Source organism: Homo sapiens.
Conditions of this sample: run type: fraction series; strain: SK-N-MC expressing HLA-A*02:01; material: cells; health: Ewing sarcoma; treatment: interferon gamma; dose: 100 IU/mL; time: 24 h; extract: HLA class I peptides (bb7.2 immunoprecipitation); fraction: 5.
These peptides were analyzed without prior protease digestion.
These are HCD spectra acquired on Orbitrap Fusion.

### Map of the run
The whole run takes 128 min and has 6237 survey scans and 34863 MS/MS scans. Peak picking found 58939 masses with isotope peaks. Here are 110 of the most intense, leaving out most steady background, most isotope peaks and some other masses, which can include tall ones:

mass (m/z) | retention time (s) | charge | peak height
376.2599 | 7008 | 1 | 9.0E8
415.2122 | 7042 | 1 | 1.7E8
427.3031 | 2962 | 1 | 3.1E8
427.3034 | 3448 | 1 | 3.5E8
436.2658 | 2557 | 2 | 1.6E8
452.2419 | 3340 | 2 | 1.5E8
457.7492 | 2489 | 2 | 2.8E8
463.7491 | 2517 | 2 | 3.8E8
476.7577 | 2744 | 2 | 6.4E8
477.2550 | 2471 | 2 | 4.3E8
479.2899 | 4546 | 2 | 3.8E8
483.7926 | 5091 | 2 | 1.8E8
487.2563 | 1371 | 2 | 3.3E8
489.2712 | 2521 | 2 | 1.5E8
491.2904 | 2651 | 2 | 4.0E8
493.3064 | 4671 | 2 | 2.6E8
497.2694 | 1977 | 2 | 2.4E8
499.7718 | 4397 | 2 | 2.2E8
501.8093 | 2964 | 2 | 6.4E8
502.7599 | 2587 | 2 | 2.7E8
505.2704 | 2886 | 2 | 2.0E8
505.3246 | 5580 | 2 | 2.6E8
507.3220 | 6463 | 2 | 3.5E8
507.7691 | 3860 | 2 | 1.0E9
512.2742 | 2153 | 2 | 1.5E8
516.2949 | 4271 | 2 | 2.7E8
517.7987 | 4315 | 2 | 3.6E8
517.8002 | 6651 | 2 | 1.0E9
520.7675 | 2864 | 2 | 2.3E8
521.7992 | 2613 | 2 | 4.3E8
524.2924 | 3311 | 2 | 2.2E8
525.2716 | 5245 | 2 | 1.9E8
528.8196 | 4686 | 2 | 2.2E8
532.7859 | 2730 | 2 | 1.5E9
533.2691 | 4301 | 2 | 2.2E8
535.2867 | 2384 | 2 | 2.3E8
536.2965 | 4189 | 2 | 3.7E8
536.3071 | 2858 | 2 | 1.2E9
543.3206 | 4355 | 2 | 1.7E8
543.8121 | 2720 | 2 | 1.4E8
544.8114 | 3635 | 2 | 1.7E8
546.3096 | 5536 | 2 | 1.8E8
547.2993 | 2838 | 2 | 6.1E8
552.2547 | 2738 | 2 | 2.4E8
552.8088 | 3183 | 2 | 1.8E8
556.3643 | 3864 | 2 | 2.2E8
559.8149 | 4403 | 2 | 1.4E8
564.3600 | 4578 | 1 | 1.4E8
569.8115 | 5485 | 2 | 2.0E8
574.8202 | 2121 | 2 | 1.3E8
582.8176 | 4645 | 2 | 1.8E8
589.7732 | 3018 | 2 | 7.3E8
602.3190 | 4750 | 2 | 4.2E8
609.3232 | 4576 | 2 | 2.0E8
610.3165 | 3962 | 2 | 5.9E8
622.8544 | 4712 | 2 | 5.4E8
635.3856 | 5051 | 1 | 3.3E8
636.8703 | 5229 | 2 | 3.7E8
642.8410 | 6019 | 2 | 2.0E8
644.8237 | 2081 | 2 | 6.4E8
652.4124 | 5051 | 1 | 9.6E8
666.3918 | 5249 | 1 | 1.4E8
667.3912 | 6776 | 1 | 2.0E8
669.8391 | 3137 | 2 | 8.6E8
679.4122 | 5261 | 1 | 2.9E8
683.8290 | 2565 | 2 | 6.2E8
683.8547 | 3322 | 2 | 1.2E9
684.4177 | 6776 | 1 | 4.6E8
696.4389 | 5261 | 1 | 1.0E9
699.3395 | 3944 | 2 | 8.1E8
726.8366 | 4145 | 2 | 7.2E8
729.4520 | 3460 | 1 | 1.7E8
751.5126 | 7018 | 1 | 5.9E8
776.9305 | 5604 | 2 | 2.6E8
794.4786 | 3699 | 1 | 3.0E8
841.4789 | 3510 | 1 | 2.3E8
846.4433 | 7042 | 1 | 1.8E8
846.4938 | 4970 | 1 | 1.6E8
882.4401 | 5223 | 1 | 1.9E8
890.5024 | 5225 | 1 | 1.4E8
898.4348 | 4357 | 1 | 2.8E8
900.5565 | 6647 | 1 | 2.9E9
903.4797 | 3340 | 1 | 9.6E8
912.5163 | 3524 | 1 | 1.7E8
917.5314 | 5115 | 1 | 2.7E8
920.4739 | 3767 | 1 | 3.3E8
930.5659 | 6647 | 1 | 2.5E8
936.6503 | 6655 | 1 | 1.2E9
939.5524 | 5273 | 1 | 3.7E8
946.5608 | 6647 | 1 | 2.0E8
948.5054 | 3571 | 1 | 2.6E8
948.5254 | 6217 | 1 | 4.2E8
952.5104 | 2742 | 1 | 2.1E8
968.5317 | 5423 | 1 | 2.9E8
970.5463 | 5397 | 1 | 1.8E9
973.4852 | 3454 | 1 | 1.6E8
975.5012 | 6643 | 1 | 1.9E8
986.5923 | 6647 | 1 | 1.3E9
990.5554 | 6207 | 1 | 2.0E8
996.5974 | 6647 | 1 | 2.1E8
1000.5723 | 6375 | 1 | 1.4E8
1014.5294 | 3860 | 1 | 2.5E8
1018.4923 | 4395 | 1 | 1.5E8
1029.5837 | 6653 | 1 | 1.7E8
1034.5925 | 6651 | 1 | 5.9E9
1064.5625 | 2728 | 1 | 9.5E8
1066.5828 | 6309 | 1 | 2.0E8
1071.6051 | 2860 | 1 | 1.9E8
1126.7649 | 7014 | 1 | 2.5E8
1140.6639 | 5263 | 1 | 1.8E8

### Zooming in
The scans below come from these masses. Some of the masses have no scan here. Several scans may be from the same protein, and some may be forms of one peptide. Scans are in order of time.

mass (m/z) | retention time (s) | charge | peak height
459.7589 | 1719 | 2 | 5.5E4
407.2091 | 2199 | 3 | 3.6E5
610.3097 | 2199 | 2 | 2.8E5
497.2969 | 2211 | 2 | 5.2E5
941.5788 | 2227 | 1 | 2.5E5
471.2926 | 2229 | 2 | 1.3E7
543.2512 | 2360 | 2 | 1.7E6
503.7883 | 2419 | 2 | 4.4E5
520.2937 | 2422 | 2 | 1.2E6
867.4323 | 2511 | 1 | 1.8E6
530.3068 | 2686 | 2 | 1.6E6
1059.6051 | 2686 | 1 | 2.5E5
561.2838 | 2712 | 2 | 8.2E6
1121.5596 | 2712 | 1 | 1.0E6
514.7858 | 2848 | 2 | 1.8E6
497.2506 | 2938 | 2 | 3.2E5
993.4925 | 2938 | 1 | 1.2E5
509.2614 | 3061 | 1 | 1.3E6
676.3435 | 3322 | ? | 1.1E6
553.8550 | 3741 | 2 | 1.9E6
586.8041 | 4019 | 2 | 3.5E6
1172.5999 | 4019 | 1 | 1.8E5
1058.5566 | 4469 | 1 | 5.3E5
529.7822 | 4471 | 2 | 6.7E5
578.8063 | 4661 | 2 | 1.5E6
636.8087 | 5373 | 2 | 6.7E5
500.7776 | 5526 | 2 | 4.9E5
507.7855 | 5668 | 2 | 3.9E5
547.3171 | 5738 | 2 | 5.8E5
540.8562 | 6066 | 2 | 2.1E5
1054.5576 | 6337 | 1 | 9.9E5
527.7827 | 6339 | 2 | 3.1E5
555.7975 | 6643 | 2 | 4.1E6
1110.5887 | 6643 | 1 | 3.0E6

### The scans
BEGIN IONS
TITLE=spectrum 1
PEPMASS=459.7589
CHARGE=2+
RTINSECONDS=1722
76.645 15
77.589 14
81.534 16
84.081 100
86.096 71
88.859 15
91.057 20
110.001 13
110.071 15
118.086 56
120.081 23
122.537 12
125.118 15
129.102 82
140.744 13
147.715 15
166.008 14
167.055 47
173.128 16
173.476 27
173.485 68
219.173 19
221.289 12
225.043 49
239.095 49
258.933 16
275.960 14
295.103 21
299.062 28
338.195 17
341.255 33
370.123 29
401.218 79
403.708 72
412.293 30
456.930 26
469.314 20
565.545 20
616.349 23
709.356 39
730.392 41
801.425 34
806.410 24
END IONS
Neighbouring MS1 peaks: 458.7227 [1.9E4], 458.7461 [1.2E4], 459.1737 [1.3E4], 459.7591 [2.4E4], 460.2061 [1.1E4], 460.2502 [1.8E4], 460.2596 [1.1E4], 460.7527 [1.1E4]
Fragment matches: 84.081 (K-NH3 immonium); 86.096 (L/I immonium); 118.086 (y1); 341.255 (b3); 401.218 (b8++); 412.293 (b4); 469.314 (b5); 616.349 (b6); 730.392 (b7); 801.425 (b8)
Rank 1: KVIAGM(ox)NAV (prob. 99%)

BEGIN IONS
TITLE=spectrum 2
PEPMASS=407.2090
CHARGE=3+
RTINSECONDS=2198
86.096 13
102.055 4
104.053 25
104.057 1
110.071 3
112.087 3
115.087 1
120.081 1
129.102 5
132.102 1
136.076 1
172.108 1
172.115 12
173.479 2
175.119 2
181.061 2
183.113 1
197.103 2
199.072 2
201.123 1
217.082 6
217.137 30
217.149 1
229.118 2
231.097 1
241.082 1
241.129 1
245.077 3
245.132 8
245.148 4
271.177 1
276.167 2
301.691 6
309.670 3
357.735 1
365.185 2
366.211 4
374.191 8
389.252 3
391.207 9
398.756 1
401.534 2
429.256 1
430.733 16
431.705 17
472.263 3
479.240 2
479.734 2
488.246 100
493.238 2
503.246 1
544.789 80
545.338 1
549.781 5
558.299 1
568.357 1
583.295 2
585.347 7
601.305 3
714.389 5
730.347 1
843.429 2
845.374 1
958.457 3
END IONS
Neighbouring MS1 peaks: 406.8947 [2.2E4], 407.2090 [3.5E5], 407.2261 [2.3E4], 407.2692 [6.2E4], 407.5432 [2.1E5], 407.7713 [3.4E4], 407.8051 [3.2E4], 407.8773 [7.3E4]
Fragment matches: 86.096 (L/I immonium); 102.055 (E immonium); 104.053 (M immonium); 112.087 (R-NH3 immonium); 132.102 (y1); 201.123 (internal LD-CO); 217.082 (internal DE-CO); 217.137 (a2); 229.118 (internal LD); 245.077 (internal DE); 245.132 (b2); 271.177 (y2-NH3); 301.691 (y5++); 366.211 (y6++); 389.252 (y3); 401.534 (parent-NH3+++); 430.733 (y7++); 479.240 (y8-H2O++); 479.734 (y8-NH3++); 488.246 (y8++); 544.789 (y9++); 585.347 (y5-NH3); 714.389 (y6-NH3); 843.429 (y7-NH3); 958.457 (y8-NH3)
Rank 1: MLDEEGRTRL (prob. 99%)

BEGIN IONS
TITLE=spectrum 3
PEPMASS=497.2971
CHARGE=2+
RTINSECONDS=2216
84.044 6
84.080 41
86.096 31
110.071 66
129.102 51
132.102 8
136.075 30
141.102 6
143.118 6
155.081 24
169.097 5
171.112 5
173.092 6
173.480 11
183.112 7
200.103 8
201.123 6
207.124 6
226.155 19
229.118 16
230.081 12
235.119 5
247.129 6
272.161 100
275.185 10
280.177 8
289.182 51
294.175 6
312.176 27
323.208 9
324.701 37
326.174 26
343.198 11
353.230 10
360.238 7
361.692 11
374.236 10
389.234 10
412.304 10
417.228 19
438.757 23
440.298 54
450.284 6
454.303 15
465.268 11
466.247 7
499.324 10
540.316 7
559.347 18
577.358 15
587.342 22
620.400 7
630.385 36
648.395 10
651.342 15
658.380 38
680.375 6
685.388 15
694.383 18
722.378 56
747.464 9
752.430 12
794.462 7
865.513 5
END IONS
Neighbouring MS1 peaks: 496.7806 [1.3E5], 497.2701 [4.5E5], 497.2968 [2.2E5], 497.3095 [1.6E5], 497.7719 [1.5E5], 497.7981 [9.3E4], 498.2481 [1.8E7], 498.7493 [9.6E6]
Fragment matches: 84.044 (E-H2O immonium); 86.096 (L/I immonium); 110.071 (H immonium); 229.118 (y2-H2O); 247.129 (y2); 280.177 (b5-H2O++); 289.182 (b5++); 324.701 (b6++); 374.236 (b7++); 412.304 (a4); 438.757 (b8++); 440.298 (b4); 559.347 (b5-H2O); 577.358 (b5); 620.400 (a6); 630.385 (b6-H2O); 648.395 (b6); 747.464 (b7)
Rank 1: RIVAHAVEV (prob. 98%)
Another precursor seems to contribute: KLSPNPPKL [z=2] - 132.102 (y1); 454.303 (y4); 540.316 (b5); 752.430 (y7); 865.513 (y8)

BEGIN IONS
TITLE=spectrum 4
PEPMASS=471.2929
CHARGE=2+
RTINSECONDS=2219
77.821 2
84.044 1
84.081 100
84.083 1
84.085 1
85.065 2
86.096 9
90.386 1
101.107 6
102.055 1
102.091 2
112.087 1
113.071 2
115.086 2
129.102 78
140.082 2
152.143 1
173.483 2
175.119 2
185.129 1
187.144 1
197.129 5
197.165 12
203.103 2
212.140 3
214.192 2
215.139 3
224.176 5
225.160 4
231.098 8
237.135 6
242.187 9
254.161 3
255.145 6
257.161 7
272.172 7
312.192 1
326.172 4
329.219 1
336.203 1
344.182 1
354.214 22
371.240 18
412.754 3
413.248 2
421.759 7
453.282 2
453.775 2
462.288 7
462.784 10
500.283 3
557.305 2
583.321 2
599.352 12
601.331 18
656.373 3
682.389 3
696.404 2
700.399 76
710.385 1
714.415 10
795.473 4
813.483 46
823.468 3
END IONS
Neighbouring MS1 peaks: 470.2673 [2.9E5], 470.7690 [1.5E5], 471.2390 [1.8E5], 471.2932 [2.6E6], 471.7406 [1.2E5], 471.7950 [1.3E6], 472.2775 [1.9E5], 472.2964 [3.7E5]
Fragment matches: 84.044 (E-H2O immonium); 84.081 (K-NH3 immonium); 86.096 (L/I immonium); 101.107 (a1); 102.055 (E immonium); 112.087 (R-NH3 immonium); 187.144 (internal LT-CO); 197.129 (internal VP); 203.103 (internal TE-CO); 214.192 (a2); 215.139 (internal LT); 224.176 (b2-H2O); 225.160 (b2-NH3); 231.098 (internal TE); 242.187 (b2); 254.161 (internal PR); 257.161 (y2-NH3); 326.172 (internal EVP); 344.182 (internal LTE); 354.214 (y3-NH3); 371.240 (y3); 412.754 (b7++); 453.282 (y4-NH3); 462.288 (parent-H2O++); 462.784 (parent-NH3++); 599.352 (y5); 682.389 (y6-H2O); 700.399 (y6); 795.473 (y7-H2O); 813.483 (y7)
Rank 1: KLTEVPRV (prob. 99%)

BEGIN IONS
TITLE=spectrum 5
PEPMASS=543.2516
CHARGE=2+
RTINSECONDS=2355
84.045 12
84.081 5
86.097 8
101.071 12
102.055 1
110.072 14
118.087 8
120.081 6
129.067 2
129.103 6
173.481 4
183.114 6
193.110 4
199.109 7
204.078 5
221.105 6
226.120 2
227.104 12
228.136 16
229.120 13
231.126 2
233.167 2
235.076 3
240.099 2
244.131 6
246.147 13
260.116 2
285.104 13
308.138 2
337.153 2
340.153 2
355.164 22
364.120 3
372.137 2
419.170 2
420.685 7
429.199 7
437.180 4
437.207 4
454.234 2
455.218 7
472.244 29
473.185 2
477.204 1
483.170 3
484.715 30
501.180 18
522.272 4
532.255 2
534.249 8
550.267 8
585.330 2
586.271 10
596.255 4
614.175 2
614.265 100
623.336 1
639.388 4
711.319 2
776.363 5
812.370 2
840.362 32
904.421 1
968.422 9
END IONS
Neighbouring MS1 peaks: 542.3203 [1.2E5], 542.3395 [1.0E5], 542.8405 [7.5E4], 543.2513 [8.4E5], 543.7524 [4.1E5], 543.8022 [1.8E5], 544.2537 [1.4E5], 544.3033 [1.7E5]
Fragment matches: 84.045 (E-H2O immonium); 86.097 (L/I immonium); 101.071 (Q immonium); 102.055 (E immonium); 110.072 (H immonium); 118.087 (y1); 199.109 (internal PE-CO); 221.105 (b2-CH4SO); 227.104 (internal PE); 228.136 (y2-H2O); 229.120 (y2-NH3); 235.076 (internal M(ox)S); 246.147 (y2); 285.104 (b2); 308.138 (b3-CH4SO); 337.153 (internal PEQ-H2O); 355.164 (internal PEQ); 364.120 (internal M(ox)SE); 372.137 (b3); 420.685 (b7++); 437.180 (b4-CH4SO); 454.234 (y4-H2O); 455.218 (y4-NH3); 472.244 (y4); 473.185 (a4); 477.204 (internal M(ox)SEL); 483.170 (b4-H2O); 484.715 (b8++); 501.180 (b4); 534.249 (parent-H2O++); 550.267 (b5-CH4SO); 585.330 (y5); 586.271 (a5); 596.255 (b5-H2O); 614.265 (b5); 711.319 (b6); 776.363 (b7-CH4SO); 812.370 (a7); 840.362 (b7); 904.421 (b8-CH4SO); 968.422 (b8)
Rank 1: HM(ox)SELPEQV (prob. 99%)

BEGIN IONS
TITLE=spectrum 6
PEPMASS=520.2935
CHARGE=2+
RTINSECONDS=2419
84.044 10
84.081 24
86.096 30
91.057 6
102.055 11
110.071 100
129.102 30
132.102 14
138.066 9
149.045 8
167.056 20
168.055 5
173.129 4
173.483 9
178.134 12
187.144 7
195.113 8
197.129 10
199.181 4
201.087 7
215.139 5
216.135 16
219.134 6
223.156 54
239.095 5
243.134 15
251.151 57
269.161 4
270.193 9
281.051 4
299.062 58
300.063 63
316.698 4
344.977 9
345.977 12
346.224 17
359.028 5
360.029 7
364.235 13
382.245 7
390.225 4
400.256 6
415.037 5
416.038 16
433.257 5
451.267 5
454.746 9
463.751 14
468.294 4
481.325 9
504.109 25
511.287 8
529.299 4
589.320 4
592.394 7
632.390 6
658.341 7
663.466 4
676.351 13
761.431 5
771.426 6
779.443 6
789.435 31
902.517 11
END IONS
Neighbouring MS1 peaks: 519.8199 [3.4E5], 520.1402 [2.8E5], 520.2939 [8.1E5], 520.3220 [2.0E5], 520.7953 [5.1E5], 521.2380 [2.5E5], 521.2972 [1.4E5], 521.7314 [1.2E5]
Fragment matches: 84.044 (E-H2O immonium); 84.081 (K-NH3 immonium); 86.096 (L/I immonium); 102.055 (E immonium); 110.071 (H immonium); 132.102 (y1); 201.087 (internal AE); 216.135 (internal SK); 223.156 (a2); 243.134 (y2-H2O); 251.151 (b2); 316.698 (b6-H2O++); 346.224 (b3-H2O); 364.235 (b3); 390.225 (b7++); 400.256 (internal ISKA); 433.257 (b4-H2O); 451.267 (b4); 454.746 (b8++); 511.287 (parent-H2O++); 589.320 (y5); 632.390 (b6-H2O); 658.341 (y6-H2O); 676.351 (y6); 761.431 (b7-H2O); 771.426 (y7-H2O); 779.443 (b7); 789.435 (y7); 902.517 (y8)
Rank 1: HLISKAEEI (prob. 99%)

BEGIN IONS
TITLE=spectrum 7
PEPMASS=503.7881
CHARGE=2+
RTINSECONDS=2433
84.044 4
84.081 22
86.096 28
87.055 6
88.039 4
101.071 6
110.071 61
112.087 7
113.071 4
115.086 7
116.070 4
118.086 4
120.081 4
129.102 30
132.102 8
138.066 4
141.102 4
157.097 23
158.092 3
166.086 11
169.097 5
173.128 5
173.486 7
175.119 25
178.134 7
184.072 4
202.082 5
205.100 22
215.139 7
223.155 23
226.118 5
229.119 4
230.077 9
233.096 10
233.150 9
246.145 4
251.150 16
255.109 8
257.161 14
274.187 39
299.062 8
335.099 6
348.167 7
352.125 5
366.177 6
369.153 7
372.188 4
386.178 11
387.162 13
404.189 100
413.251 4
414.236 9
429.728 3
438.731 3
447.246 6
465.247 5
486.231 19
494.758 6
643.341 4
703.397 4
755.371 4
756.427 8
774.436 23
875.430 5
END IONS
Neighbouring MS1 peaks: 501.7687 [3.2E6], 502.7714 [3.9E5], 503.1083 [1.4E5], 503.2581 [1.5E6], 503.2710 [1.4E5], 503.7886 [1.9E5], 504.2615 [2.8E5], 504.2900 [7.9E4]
Fragment matches: 84.081 (K-NH3 immonium); 86.096 (L/I immonium); 87.055 (N immonium); 88.039 (D immonium); 110.071 (H immonium); 132.102 (y1); 223.155 (a2); 229.119 (y2-NH3); 246.145 (y2); 251.150 (b2); 348.167 (b3-H2O); 366.177 (b3); 414.236 (y4); 429.728 (b8-NH3++); 465.247 (b4); 756.427 (y7)
Rank 1: HLDVKPANI (prob. 99%)

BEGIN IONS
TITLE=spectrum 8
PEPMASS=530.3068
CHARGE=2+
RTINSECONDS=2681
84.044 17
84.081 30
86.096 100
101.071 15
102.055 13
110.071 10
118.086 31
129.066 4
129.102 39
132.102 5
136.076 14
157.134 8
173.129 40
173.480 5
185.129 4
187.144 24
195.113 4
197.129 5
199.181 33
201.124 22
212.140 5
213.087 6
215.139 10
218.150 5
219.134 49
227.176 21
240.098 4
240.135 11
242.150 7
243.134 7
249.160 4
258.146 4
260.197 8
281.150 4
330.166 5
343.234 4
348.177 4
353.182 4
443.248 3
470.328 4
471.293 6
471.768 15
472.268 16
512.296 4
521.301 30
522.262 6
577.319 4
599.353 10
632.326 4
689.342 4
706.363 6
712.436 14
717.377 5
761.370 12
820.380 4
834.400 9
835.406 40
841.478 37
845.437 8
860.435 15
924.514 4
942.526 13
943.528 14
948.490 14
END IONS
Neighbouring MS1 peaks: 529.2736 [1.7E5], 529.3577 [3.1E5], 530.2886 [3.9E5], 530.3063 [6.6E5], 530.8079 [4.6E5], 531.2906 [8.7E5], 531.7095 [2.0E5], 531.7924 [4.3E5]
Fragment matches: 84.044 (E-H2O immonium); 84.081 (K-NH3 immonium); 86.096 (L/I immonium); 101.071 (Q immonium); 102.055 (E immonium); 118.086 (y1); 187.144 (internal TI-CO); 197.129 (internal TI-H2O); 201.124 (y2-H2O); 212.140 (b2-H2O); 215.139 (internal TI); 219.134 (y2); 242.150 (internal IQ); 243.134 (internal LE); 330.166 (y3-H2O); 343.234 (b3); 348.177 (y3); 443.248 (y4-H2O); 471.293 (b4); 471.768 (b8++); 472.268 (b8++ isotope); 521.301 (parent-H2O++); 599.353 (b5); 712.436 (b6); 717.377 (y6); 841.478 (b7); 924.514 (b8-H2O); 942.526 (b8); 943.528 (b8 isotope)
Rank 1: KTIQQLETV (prob. 99%)
Another precursor seems to contribute: ILEESTEKL [z=2] - 132.102 (y1); 227.176 (b2); 260.197 (y2); 577.319 (y5); 706.363 (y6); 835.406 (y7); 948.490 (y8)

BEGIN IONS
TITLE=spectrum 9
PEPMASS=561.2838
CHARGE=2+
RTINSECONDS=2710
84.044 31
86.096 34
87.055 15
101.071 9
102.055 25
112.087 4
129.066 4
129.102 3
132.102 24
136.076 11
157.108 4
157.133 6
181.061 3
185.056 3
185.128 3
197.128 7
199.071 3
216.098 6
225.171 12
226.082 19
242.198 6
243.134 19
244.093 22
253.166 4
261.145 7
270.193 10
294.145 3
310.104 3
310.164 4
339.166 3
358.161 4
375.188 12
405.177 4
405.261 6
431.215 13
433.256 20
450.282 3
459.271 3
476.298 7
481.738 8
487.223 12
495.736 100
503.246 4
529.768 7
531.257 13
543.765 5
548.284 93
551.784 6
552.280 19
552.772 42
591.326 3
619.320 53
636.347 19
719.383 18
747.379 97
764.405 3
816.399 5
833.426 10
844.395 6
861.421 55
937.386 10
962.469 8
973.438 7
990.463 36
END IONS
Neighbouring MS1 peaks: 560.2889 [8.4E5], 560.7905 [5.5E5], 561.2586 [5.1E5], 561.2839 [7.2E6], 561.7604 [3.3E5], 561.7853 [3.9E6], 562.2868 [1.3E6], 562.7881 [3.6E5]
Fragment matches: 84.044 (E-H2O immonium); 86.096 (L/I immonium); 87.055 (N immonium); 101.071 (Q immonium); 102.055 (E immonium); 112.087 (R-NH3 immonium); 132.102 (y1); 136.076 (Y immonium); 216.098 (internal NE-CO); 226.082 (internal NE-H2O); 242.198 (a2); 243.134 (y2-H2O); 244.093 (internal NE); 253.166 (b2-NH3); 261.145 (y2); 270.193 (b2); 310.164 (b5++); 358.161 (y3-NH3); 375.188 (y3); 405.261 (a3); 431.215 (b7++); 433.256 (b3); 487.223 (b8-NH3++); 495.736 (b8++); 503.246 (y4); 531.257 (b4-NH3); 548.284 (b4); 552.280 (parent-H2O++); 552.772 (parent-NH3++); 591.326 (a5); 619.320 (b5); 719.383 (a6); 747.379 (b6); 833.426 (a7); 844.395 (b7-NH3); 861.421 (b7); 962.469 (a8); 973.438 (b8-NH3); 990.463 (b8)
Rank 1: RIYDAQNEL (prob. 99%)

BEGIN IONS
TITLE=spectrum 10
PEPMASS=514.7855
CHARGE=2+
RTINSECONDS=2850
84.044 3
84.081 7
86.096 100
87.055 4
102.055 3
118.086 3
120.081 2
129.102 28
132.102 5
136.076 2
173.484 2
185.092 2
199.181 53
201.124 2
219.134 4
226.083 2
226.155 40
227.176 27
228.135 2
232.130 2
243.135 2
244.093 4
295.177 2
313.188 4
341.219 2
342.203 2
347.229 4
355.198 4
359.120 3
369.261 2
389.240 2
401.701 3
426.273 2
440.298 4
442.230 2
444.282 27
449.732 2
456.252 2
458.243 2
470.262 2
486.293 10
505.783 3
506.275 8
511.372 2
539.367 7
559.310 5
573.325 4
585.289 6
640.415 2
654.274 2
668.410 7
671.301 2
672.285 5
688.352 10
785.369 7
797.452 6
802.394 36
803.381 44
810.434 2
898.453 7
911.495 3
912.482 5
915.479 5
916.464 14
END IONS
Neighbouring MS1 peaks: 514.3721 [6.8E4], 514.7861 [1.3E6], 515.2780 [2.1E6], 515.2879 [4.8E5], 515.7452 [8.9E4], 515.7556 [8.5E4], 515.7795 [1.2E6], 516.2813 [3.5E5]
Fragment matches: 84.044 (E-H2O immonium); 84.081 (K-NH3 immonium); 86.096 (L/I immonium); 87.055 (N immonium); 102.055 (E immonium); 132.102 (y1); 199.181 (a2); 201.124 (y2-H2O); 219.134 (y2); 226.083 (internal NE-H2O); 226.155 (internal PK); 227.176 (b2); 228.135 (internal LN); 244.093 (internal NE); 295.177 (internal PKS-H2O); 313.188 (internal PKS); 341.219 (b3); 347.229 (y3); 359.120 (internal NED); 401.701 (y7++); 426.273 (y4-H2O); 444.282 (y4); 449.732 (y8-NH3++); 458.243 (y8++); 470.262 (b4); 505.783 (parent-H2O++); 506.275 (parent-NH3++); 559.310 (y5); 585.289 (b5); 688.352 (y6); 785.369 (y7-NH3); 802.394 (y7); 810.434 (b7); 898.453 (y8-NH3); 915.479 (y8)
Rank 1: LLNEDPKSL (prob. 99%)
Another precursor seems to contribute: ILDDSPKEI [z=2] - 342.203 (b3); 389.240 (y3); 486.293 (y4); 573.325 (y5); 803.381 (y7); 916.464 (y8)

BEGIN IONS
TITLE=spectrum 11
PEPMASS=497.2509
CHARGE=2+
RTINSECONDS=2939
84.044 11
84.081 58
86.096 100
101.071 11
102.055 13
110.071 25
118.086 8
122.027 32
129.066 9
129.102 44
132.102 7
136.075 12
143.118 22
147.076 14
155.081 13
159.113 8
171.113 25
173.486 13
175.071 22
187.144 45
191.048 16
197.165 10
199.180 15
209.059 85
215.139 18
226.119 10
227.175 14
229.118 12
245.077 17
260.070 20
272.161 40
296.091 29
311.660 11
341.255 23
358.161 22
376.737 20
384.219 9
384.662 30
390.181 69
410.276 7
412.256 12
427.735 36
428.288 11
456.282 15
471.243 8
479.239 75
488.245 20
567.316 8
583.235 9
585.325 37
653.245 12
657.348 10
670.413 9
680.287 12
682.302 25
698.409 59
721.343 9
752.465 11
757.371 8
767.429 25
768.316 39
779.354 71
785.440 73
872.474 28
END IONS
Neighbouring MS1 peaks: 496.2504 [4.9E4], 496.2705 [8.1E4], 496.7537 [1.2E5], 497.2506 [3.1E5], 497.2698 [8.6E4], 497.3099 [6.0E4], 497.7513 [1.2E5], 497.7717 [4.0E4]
Fragment matches: 84.044 (E-H2O immonium); 84.081 (K-NH3 immonium); 86.096 (L/I immonium); 102.055 (E immonium); 122.027 (y1); 191.048 (y2-H2O); 209.059 (y2); 296.091 (y3); 341.255 (b3); 358.161 (internal IDE); 384.219 (b7-H2O++); 427.735 (b8-H2O++); 428.288 (a4); 456.282 (b4); 471.243 (internal IDEL); 488.245 (parent-H2O++); 567.316 (b5-H2O); 585.325 (b5); 653.245 (y6); 670.413 (a6); 698.409 (b6); 767.429 (b7-H2O); 785.440 (b7); 872.474 (b8)
Rank 1: KVIDELSSC (prob. 99%)

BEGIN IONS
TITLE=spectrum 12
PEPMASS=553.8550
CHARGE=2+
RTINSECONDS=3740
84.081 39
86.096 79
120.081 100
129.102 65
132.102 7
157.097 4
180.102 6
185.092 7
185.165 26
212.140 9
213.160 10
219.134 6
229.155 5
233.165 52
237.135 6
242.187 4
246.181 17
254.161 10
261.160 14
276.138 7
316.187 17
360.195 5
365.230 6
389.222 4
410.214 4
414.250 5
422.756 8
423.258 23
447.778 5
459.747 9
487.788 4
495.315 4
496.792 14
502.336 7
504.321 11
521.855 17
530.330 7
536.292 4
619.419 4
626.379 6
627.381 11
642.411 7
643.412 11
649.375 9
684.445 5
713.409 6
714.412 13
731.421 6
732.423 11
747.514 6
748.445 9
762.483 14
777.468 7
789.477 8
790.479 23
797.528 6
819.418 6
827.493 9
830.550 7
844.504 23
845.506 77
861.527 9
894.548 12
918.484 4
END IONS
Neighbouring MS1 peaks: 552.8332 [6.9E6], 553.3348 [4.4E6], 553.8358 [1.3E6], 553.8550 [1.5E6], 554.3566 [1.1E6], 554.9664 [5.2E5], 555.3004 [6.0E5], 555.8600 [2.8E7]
Fragment matches: 84.081 (K-NH3 immonium); 86.096 (L/I immonium); 120.081 (F immonium); 185.165 (a2); 213.160 (b2); 229.155 (y2-NH3); 246.181 (y2); 360.195 (b3); 389.222 (internal LM(ox)K); 422.756 (b7-NH3++); 447.778 (y7++); 495.315 (b8++); 502.336 (internal KLFI); 504.321 (y8++); 521.855 (parent-CH4SO++); 536.292 (internal M(ox)KLF); 619.419 (y5); 684.445 (b6-CH4SO); 731.421 (b6-NH3); 747.514 (y6); 748.445 (b6); 797.528 (b7-CH4SO); 830.550 (y7-CH4SO); 844.504 (b7-NH3); 861.527 (b7); 894.548 (y7)
Rank 1: VLM(ox)KLFIKV (prob. 99%)

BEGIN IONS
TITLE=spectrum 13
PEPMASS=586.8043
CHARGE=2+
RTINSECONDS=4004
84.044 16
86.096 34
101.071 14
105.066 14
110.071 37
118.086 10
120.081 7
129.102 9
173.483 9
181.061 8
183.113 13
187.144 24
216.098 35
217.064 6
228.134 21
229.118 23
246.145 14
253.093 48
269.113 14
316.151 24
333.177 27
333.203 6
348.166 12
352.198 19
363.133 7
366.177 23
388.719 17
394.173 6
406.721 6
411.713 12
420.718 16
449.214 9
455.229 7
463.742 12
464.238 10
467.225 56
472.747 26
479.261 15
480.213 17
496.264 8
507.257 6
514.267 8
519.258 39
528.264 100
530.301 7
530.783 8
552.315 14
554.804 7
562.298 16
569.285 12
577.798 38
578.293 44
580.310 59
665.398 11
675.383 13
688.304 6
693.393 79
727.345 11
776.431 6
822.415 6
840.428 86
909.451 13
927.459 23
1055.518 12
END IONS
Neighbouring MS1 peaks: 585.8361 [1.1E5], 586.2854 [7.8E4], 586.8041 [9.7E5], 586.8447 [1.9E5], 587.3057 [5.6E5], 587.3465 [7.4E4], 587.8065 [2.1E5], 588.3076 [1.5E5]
Fragment matches: 84.044 (Q-NH3 immonium); 86.096 (L/I immonium); 101.071 (Q immonium); 110.071 (H immonium); 118.086 (y1); 187.144 (a2); 216.098 (internal SQ); 228.134 (y2-H2O); 229.118 (y2-NH3); 246.145 (y2); 253.093 (internal HD); 316.151 (y3-NH3); 333.177 (y3); 352.198 (b3); 363.133 (internal M(ox)SQ); 366.177 (internal LHD); 411.713 (b7-H2O++); 420.718 (b7++); 449.214 (b4-H2O); 455.229 (b8-H2O++); 464.238 (b8++); 467.225 (b4); 479.261 (internal LHDL); 480.213 (y4); 519.258 (b9-H2O++); 528.264 (b9++); 552.315 (a5); 554.804 (parent-CH4SO++); 562.298 (b5-H2O); 577.798 (parent-H2O++); 578.293 (parent-NH3++); 580.310 (b5); 665.398 (a6); 675.383 (b6-H2O); 693.393 (b6); 776.431 (b7-CH4SO); 822.415 (b7-H2O); 840.428 (b7); 909.451 (b8-H2O); 927.459 (b8); 1055.518 (b9)
Rank 1: TLHDLLM(ox)SQV (prob. 99%)

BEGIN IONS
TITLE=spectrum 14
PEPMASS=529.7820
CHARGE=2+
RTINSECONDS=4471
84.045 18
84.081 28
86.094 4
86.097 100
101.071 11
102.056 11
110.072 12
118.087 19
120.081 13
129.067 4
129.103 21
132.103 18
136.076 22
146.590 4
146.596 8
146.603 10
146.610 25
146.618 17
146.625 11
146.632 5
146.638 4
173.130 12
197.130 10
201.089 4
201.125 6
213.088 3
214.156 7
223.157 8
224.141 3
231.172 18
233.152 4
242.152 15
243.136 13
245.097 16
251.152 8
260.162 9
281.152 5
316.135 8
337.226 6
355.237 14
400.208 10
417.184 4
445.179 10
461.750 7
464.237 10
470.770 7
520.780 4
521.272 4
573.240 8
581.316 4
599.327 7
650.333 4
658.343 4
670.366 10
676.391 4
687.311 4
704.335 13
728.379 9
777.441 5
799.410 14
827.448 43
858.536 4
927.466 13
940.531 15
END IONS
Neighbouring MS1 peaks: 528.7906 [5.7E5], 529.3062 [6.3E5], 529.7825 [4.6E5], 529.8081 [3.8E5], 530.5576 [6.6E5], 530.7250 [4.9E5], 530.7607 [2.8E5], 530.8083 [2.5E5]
Fragment matches: 84.045 (E-H2O immonium); 86.097 (L/I immonium); 101.071 (a1); 102.056 (E immonium); 132.103 (y1); 214.156 (a2); 224.141 (b2-H2O); 242.152 (b2); 243.136 (y2-NH3); 260.162 (y2); 316.135 (internal PM(ox)A); 337.226 (b3-H2O); 355.237 (b3); 445.179 (internal PM(ox)AE); 520.780 (parent-H2O++); 521.272 (parent-NH3++); 573.240 (internal PM(ox)AEQ); 581.316 (b5-H2O); 599.327 (b5); 670.366 (b6); 687.311 (y6-NH3); 704.335 (y6); 799.410 (b7); 927.466 (b8)
Rank 1: QLLPM(ox)AEQL (prob. 99%)

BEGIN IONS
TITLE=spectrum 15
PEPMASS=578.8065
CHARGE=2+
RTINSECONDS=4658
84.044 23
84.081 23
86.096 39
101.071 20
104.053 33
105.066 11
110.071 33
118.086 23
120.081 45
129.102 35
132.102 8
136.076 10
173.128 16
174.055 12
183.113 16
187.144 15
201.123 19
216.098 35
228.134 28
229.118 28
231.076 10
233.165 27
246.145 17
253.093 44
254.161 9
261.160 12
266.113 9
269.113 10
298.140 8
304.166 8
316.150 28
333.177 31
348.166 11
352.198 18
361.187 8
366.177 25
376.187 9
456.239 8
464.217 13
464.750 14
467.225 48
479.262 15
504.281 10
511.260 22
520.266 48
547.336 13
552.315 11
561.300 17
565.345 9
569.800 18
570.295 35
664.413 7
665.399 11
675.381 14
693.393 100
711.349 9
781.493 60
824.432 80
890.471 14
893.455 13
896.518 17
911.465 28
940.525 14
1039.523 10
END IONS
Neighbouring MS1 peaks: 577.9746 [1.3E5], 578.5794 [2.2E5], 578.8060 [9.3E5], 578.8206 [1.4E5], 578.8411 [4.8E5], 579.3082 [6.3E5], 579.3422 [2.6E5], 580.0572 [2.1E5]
Relative to scan 13, the neutral mass is about 16.00 Da lighter. Shared peaks include scan 13's b3, b4, b6, y1, y2 and y3. Moved by the same mass, divided by the ion's charge: that scan's b7 to 824.432, b8 to 911.465, b8++ to 456.239, b9 to 1039.523, b9++ to 520.266.
Fragment matches: 84.044 (Q-NH3 immonium); 86.096 (L/I immonium); 101.071 (Q immonium); 104.053 (M immonium); 110.071 (H immonium); 118.086 (y1); 187.144 (a2); 216.098 (internal SQ); 228.134 (y2-H2O); 229.118 (y2-NH3); 246.145 (y2); 253.093 (internal HD); 316.150 (y3-NH3); 333.177 (y3); 352.198 (b3); 366.177 (internal LHD); 456.239 (b8++); 464.217 (y4); 467.225 (b4); 479.262 (internal LHDL); 511.260 (b9-H2O++); 520.266 (b9++); 569.800 (parent-H2O++); 570.295 (parent-NH3++); 665.399 (a6); 675.381 (b6-H2O); 693.393 (b6); 824.432 (b7); 893.455 (b8-H2O); 911.465 (b8); 1039.523 (b9)
Rank 1: TLHDLLMSQV (prob. 99%)
Another precursor seems to contribute: FLDPRPLTVV [z=2] - 261.160 (b2); 376.187 (b3); 781.493 (y7); 896.518 (y8); 940.525 (b8)

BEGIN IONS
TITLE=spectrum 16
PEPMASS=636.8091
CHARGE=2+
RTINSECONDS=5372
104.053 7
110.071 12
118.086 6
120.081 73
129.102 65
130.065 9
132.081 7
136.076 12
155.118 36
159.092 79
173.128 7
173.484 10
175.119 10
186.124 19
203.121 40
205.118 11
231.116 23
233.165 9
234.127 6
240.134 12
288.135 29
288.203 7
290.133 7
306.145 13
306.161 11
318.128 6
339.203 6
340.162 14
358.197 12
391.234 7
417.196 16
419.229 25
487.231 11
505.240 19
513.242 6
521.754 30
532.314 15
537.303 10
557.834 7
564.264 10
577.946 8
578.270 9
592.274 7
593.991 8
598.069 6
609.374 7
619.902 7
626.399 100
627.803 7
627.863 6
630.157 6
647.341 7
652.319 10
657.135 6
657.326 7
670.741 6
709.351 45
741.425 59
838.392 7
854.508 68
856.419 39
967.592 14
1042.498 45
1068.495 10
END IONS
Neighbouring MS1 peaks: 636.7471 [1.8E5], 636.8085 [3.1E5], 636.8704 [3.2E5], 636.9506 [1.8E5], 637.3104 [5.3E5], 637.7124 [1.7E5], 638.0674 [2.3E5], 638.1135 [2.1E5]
Fragment matches: 104.053 (M immonium); 118.086 (y1); 120.081 (F immonium); 159.092 (W immonium); 203.121 (a2); 205.118 (y2); 231.116 (b2); 417.196 (b3); 513.242 (y9-NH3++); 521.754 (y9++); 537.303 (y5); 564.264 (b4); 578.270 (b10++); 627.803 (parent-H2O++); 709.351 (y7); 856.419 (y8); 1042.498 (y9); 1068.495 (b9)
Rank 1: VMWFGDGKFSV (prob. 99%)

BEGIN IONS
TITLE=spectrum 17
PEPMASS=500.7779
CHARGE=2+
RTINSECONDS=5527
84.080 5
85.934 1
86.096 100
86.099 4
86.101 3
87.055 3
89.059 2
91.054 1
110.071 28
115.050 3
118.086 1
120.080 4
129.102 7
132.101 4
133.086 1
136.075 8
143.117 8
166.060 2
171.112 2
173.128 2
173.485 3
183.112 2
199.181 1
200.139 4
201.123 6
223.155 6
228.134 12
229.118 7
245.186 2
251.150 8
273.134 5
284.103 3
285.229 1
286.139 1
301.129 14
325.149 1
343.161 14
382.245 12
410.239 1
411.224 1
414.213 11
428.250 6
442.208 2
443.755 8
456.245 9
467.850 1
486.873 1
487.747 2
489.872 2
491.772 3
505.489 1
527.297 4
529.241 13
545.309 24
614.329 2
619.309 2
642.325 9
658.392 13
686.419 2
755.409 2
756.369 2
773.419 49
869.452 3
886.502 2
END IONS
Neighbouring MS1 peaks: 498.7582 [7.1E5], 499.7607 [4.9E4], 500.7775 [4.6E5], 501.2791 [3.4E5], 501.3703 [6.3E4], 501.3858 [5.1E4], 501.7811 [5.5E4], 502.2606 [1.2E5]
Fragment matches: 86.096 (L/I immonium); 87.055 (a2); 110.071 (H immonium); 115.050 (b2); 132.101 (y1); 136.075 (Y immonium); 143.117 (internal GI-CO); 171.112 (internal GI); 200.139 (a3); 201.123 (internal ID-CO); 223.155 (internal HL-CO); 228.134 (b3); 229.118 (internal ID); 245.186 (y2); 251.150 (internal HL); 273.134 (internal YH-CO); 286.139 (internal GID); 301.129 (internal YH); 325.149 (b4-H2O); 343.161 (b4); 382.245 (y3); 414.213 (internal IYH); 428.250 (a5); 443.755 (y7++); 456.245 (b5); 491.772 (parent-H2O++); 527.297 (y4-H2O); 529.241 (internal DIYH); 545.309 (y4); 619.309 (b6); 658.392 (y5); 755.409 (y6-H2O); 756.369 (b7); 773.419 (y6); 869.452 (b8); 886.502 (y7)
Rank 1: GGIDIYHLL (prob. 99%)

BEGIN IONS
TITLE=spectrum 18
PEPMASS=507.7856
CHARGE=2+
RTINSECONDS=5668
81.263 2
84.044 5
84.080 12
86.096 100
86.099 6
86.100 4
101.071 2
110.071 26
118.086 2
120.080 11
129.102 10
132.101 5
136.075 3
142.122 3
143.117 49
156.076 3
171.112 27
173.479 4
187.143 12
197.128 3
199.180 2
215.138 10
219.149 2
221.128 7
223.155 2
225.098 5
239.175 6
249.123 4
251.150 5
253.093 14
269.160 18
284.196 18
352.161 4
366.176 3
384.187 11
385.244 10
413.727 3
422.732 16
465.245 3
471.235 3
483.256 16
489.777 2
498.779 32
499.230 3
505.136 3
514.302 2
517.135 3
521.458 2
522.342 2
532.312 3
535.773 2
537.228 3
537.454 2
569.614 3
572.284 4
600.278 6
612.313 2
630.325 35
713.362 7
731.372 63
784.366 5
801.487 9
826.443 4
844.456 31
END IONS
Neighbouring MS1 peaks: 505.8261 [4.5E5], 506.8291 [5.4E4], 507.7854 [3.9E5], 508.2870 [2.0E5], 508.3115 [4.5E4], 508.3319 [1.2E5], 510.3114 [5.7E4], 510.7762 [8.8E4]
Fragment matches: 86.096 (L/I immonium); 110.071 (H immonium); 120.080 (F immonium); 132.101 (y1); 143.117 (a2); 171.112 (b2); 187.143 (internal LT-CO); 197.128 (internal LT-H2O); 215.138 (internal LT); 221.128 (internal TF-CO); 225.098 (internal DH-CO); 249.123 (internal TF); 251.150 (y2-H2O); 253.093 (internal DH); 269.160 (y2); 284.196 (b3); 352.161 (internal VDH); 366.176 (y3-H2O); 384.187 (y3); 385.244 (b4); 413.727 (y7-H2O++); 422.732 (y7++); 465.245 (y4-H2O); 483.256 (y4); 498.779 (parent-H2O++); 499.230 (internal FVDH); 514.302 (b5-H2O); 532.312 (b5); 612.313 (y5-H2O); 630.325 (y5); 713.362 (y6-H2O); 731.372 (y6); 826.443 (y7-H2O); 844.456 (y7)
Rank 1: GLLTFVDHL (prob. 99%)

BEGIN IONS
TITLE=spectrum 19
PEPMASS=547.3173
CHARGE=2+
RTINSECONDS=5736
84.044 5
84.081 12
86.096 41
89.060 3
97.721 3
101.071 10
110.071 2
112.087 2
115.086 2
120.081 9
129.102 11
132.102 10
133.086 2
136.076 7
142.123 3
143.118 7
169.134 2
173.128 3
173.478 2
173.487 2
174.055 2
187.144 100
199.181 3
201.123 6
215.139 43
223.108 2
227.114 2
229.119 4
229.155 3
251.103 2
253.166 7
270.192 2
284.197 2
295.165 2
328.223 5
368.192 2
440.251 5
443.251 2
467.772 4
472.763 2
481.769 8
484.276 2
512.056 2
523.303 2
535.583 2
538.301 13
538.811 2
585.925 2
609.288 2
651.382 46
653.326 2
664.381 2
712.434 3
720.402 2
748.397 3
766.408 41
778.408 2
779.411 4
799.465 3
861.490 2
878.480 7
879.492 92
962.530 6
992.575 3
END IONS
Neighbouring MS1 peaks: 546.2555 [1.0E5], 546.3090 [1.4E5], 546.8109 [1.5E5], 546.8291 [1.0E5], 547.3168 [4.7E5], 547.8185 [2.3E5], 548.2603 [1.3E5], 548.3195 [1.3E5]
Fragment matches: 86.096 (L/I immonium); 112.087 (R-NH3 immonium); 132.102 (y1); 136.076 (Y immonium); 187.144 (a2); 201.123 (internal LD-CO); 215.139 (b2); 223.108 (internal SY-CO); 229.119 (internal LD); 251.103 (internal SY); 270.192 (internal LR); 295.165 (y2); 328.223 (b3); 440.251 (y7++); 443.251 (b4); 472.763 (b8-H2O++); 481.769 (b8++); 538.301 (y4); 651.382 (y5); 712.434 (b6); 748.397 (y6-H2O); 766.408 (y6); 799.465 (b7); 861.490 (y7-H2O); 879.492 (y7); 962.530 (b8); 992.575 (y8)
Rank 1: TLLDLRSYL (prob. 99%)

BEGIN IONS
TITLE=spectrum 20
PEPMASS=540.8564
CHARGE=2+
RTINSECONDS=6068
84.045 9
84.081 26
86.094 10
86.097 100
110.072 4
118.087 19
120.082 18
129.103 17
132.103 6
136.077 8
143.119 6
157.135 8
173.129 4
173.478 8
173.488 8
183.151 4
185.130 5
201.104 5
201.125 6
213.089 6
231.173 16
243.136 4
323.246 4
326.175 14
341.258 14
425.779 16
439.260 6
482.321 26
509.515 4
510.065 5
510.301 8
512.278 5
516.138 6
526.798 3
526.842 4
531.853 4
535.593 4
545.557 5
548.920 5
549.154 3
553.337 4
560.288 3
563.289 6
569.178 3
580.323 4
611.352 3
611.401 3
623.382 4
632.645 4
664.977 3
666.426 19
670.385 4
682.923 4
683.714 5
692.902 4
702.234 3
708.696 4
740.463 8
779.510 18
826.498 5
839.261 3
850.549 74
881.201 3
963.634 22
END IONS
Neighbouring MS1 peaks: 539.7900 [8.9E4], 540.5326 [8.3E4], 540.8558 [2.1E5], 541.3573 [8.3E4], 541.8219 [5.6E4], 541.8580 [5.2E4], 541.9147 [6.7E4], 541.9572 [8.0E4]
Fragment matches: 84.081 (K-NH3 immonium); 86.097 (L/I immonium); 118.087 (y1); 157.135 (internal LA-CO); 185.130 (internal LA); 213.089 (internal PD); 231.173 (y2); 323.246 (b3-H2O); 326.175 (internal PDL); 341.258 (b3); 425.779 (b8++); 439.260 (internal PDLL); 482.321 (b9++); 510.301 (internal PDLLA); 531.853 (parent-H2O++); 553.337 (b5); 623.382 (internal PDLLAI); 666.426 (b6); 740.463 (y7); 779.510 (b7); 850.549 (b8); 963.634 (b9)
Rank 1: KLVPDLLAIV (prob. 99%)

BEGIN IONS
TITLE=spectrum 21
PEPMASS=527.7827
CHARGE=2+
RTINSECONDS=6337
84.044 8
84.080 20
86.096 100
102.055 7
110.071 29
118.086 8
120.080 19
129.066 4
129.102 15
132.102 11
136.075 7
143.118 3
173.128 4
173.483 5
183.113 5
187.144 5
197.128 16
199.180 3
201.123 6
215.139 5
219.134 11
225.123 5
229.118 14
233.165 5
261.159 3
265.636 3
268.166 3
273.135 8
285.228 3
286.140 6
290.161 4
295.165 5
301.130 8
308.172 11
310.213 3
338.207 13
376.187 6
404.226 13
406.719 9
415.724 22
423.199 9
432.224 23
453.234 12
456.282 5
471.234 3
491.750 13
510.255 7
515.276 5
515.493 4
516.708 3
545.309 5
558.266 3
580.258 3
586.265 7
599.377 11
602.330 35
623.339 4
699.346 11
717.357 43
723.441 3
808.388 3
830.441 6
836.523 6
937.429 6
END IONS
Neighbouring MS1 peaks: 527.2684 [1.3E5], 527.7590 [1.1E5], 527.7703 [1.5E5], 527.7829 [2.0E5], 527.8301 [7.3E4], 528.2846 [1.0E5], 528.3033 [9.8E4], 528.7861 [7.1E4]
Fragment matches: 84.044 (a1); 86.096 (L/I immonium); 110.071 (H immonium); 132.102 (y1); 136.075 (Y immonium); 197.128 (a2); 201.123 (internal LD-CO); 225.123 (b2); 229.118 (internal LD); 273.135 (internal HY-CO); 286.140 (internal LDG); 295.165 (y2); 301.130 (internal HY); 308.172 (internal GIH); 310.213 (a3); 338.207 (b3); 406.719 (y7-H2O++); 415.724 (y7++); 423.199 (internal DGIH); 432.224 (y3); 453.234 (b4); 471.234 (internal GIHY); 510.255 (b5); 545.309 (y4); 602.330 (y5); 623.339 (b6); 699.346 (y6-H2O); 717.357 (y6); 830.441 (y7)
Rank 1: (pyro)-QILDGIHYL (prob. 99%)
Another precursor seems to contribute: FLDVFGEEV [z=2] - 118.086 (y1); 261.159 (b2); 376.187 (b3); 580.258 (y5); 808.388 (b7); 937.429 (b8)

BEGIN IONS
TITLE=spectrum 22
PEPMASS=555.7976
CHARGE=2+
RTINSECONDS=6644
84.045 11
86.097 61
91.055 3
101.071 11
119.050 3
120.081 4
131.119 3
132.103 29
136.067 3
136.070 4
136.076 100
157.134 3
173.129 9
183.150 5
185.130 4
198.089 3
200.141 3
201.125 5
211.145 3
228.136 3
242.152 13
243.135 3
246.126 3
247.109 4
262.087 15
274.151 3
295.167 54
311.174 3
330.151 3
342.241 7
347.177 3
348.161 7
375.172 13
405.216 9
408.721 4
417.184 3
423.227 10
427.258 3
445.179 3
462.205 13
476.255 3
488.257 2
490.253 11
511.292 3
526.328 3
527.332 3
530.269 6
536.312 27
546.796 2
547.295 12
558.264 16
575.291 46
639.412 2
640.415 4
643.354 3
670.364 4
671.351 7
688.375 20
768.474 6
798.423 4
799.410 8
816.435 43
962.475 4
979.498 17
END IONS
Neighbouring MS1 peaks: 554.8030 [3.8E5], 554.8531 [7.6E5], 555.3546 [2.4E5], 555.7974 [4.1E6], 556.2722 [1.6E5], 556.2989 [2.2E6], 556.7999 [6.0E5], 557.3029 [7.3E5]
Fragment matches: 84.045 (Q-NH3 immonium); 86.097 (L/I immonium); 101.071 (Q immonium); 132.103 (y1); 136.076 (Y immonium); 173.129 (a2); 200.141 (internal NI-CO); 201.125 (b2); 228.136 (internal NI); 242.152 (internal LQ); 262.087 (internal M(ox)N); 295.167 (y2); 330.151 (b3-H2O); 348.161 (b3); 375.172 (internal LM(ox)N); 405.216 (y3-H2O); 423.227 (y3); 445.179 (b4-NH3); 462.205 (b4); 488.257 (internal LM(ox)NI); 511.292 (b5-CH4SO); 536.312 (y4); 546.796 (parent-H2O++); 547.295 (a5); 558.264 (b5-NH3); 575.291 (b5); 670.364 (b6-H2O); 671.351 (b6-NH3); 688.375 (b6); 798.423 (b7-H2O); 799.410 (b7-NH3); 816.435 (b7); 962.475 (b8-NH3); 979.498 (b8)
Rank 1: SLM(ox)NILQYL (prob. 99%)
Another precursor seems to contribute: ALIEVLQPLI [z=2] - 185.130 (b2); 342.241 (y3); 427.258 (b4); 526.328 (b5); 639.412 (b6)

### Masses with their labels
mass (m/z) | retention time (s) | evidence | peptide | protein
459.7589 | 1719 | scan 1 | KVIAGM(ox)NAV | DNMT3A
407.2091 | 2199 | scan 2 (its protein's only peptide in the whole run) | MLDEEGRTRL | LEO1 (rests on one peptide)
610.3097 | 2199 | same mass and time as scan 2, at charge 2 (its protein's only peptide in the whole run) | MLDEEGRTRL | LEO1 (rests on one peptide)
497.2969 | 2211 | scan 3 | RIVAHAVEV | CDCA5
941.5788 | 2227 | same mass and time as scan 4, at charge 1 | KLTEVPRV | CDCA5
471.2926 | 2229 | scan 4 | KLTEVPRV | CDCA5
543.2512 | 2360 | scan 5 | HM(ox)SELPEQV | ZNF131
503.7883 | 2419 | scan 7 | HLDVKPANI | PKMYT1
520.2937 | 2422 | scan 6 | HLISKAEEI | HEATR1
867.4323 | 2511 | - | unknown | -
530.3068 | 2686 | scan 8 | KTIQQLETV | HEATR1
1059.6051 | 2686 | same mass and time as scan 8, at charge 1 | KTIQQLETV | HEATR1
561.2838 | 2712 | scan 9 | RIYDAQNEL | APPL1
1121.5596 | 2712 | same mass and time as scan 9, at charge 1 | RIYDAQNEL | APPL1
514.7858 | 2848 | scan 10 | LLNEDPKSL | HEATR1
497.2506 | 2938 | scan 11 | KVIDELSSC | APPL1
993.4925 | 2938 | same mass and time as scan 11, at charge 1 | KVIDELSSC | APPL1
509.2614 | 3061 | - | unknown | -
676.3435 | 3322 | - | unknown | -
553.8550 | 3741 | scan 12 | VLM(ox)KLFIKV | HEATR1
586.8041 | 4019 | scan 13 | TLHDLLM(ox)SQV | DHX36
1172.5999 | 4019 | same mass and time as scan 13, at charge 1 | TLHDLLM(ox)SQV | DHX36
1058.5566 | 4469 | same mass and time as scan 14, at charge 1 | QLLPM(ox)AEQL | HEATR1
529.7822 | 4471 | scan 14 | QLLPM(ox)AEQL | HEATR1
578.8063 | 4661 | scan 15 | TLHDLLMSQV | DHX36
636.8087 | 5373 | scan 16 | VMWFGDGKFSV | DNMT3A
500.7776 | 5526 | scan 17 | GGIDIYHLL | FBXO8
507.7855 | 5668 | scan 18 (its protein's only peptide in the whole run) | GLLTFVDHL | CNTNAP1 (rests on one peptide)
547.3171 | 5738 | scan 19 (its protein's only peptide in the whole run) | TLLDLRSYL | TRAPPC10 (rests on one peptide)
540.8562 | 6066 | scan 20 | KLVPDLLAIV | HEATR1
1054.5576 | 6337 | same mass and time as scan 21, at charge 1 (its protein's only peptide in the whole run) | (pyro)-QILDGIHYL | CDK8 (or a close relative) (rests on one peptide)
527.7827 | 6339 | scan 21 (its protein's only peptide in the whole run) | (pyro)-QILDGIHYL | CDK8 (or a close relative) (rests on one peptide)
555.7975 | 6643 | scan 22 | SLM(ox)NILQYL | HEATR1
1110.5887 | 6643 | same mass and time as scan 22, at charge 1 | SLM(ox)NILQYL | HEATR1

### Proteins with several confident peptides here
- Scans 1 and 16: 2 peptides of DNA (cytosine-5)-methyltransferase 3A (DNMT3A, Q9Y6K1). These scans cover residues 219-227 and 328-338 of its 912 residues.
- Scans 3 and 4: 2 peptides of Sororin (CDCA5, Q96FF9). These scans cover residues 62-70 and 187-194 of its 252 residues.
- Scans 6, 8, 10, 12, 14, 20 and 22: 7 peptides of HEAT repeat-containing protein 1 (HEATR1, Q9H583). These scans cover residues 847-855, 958-966, 1033-1041, 1074-1082, 1462-1470, 1643-1652 and 2127-2135 of its 2144 residues.
- Scans 9 and 11: 2 peptides of DCC-interacting protein 13-alpha (APPL1, Q9UKG1). These scans cover residues 46-54 and 91-99 of its 709 residues.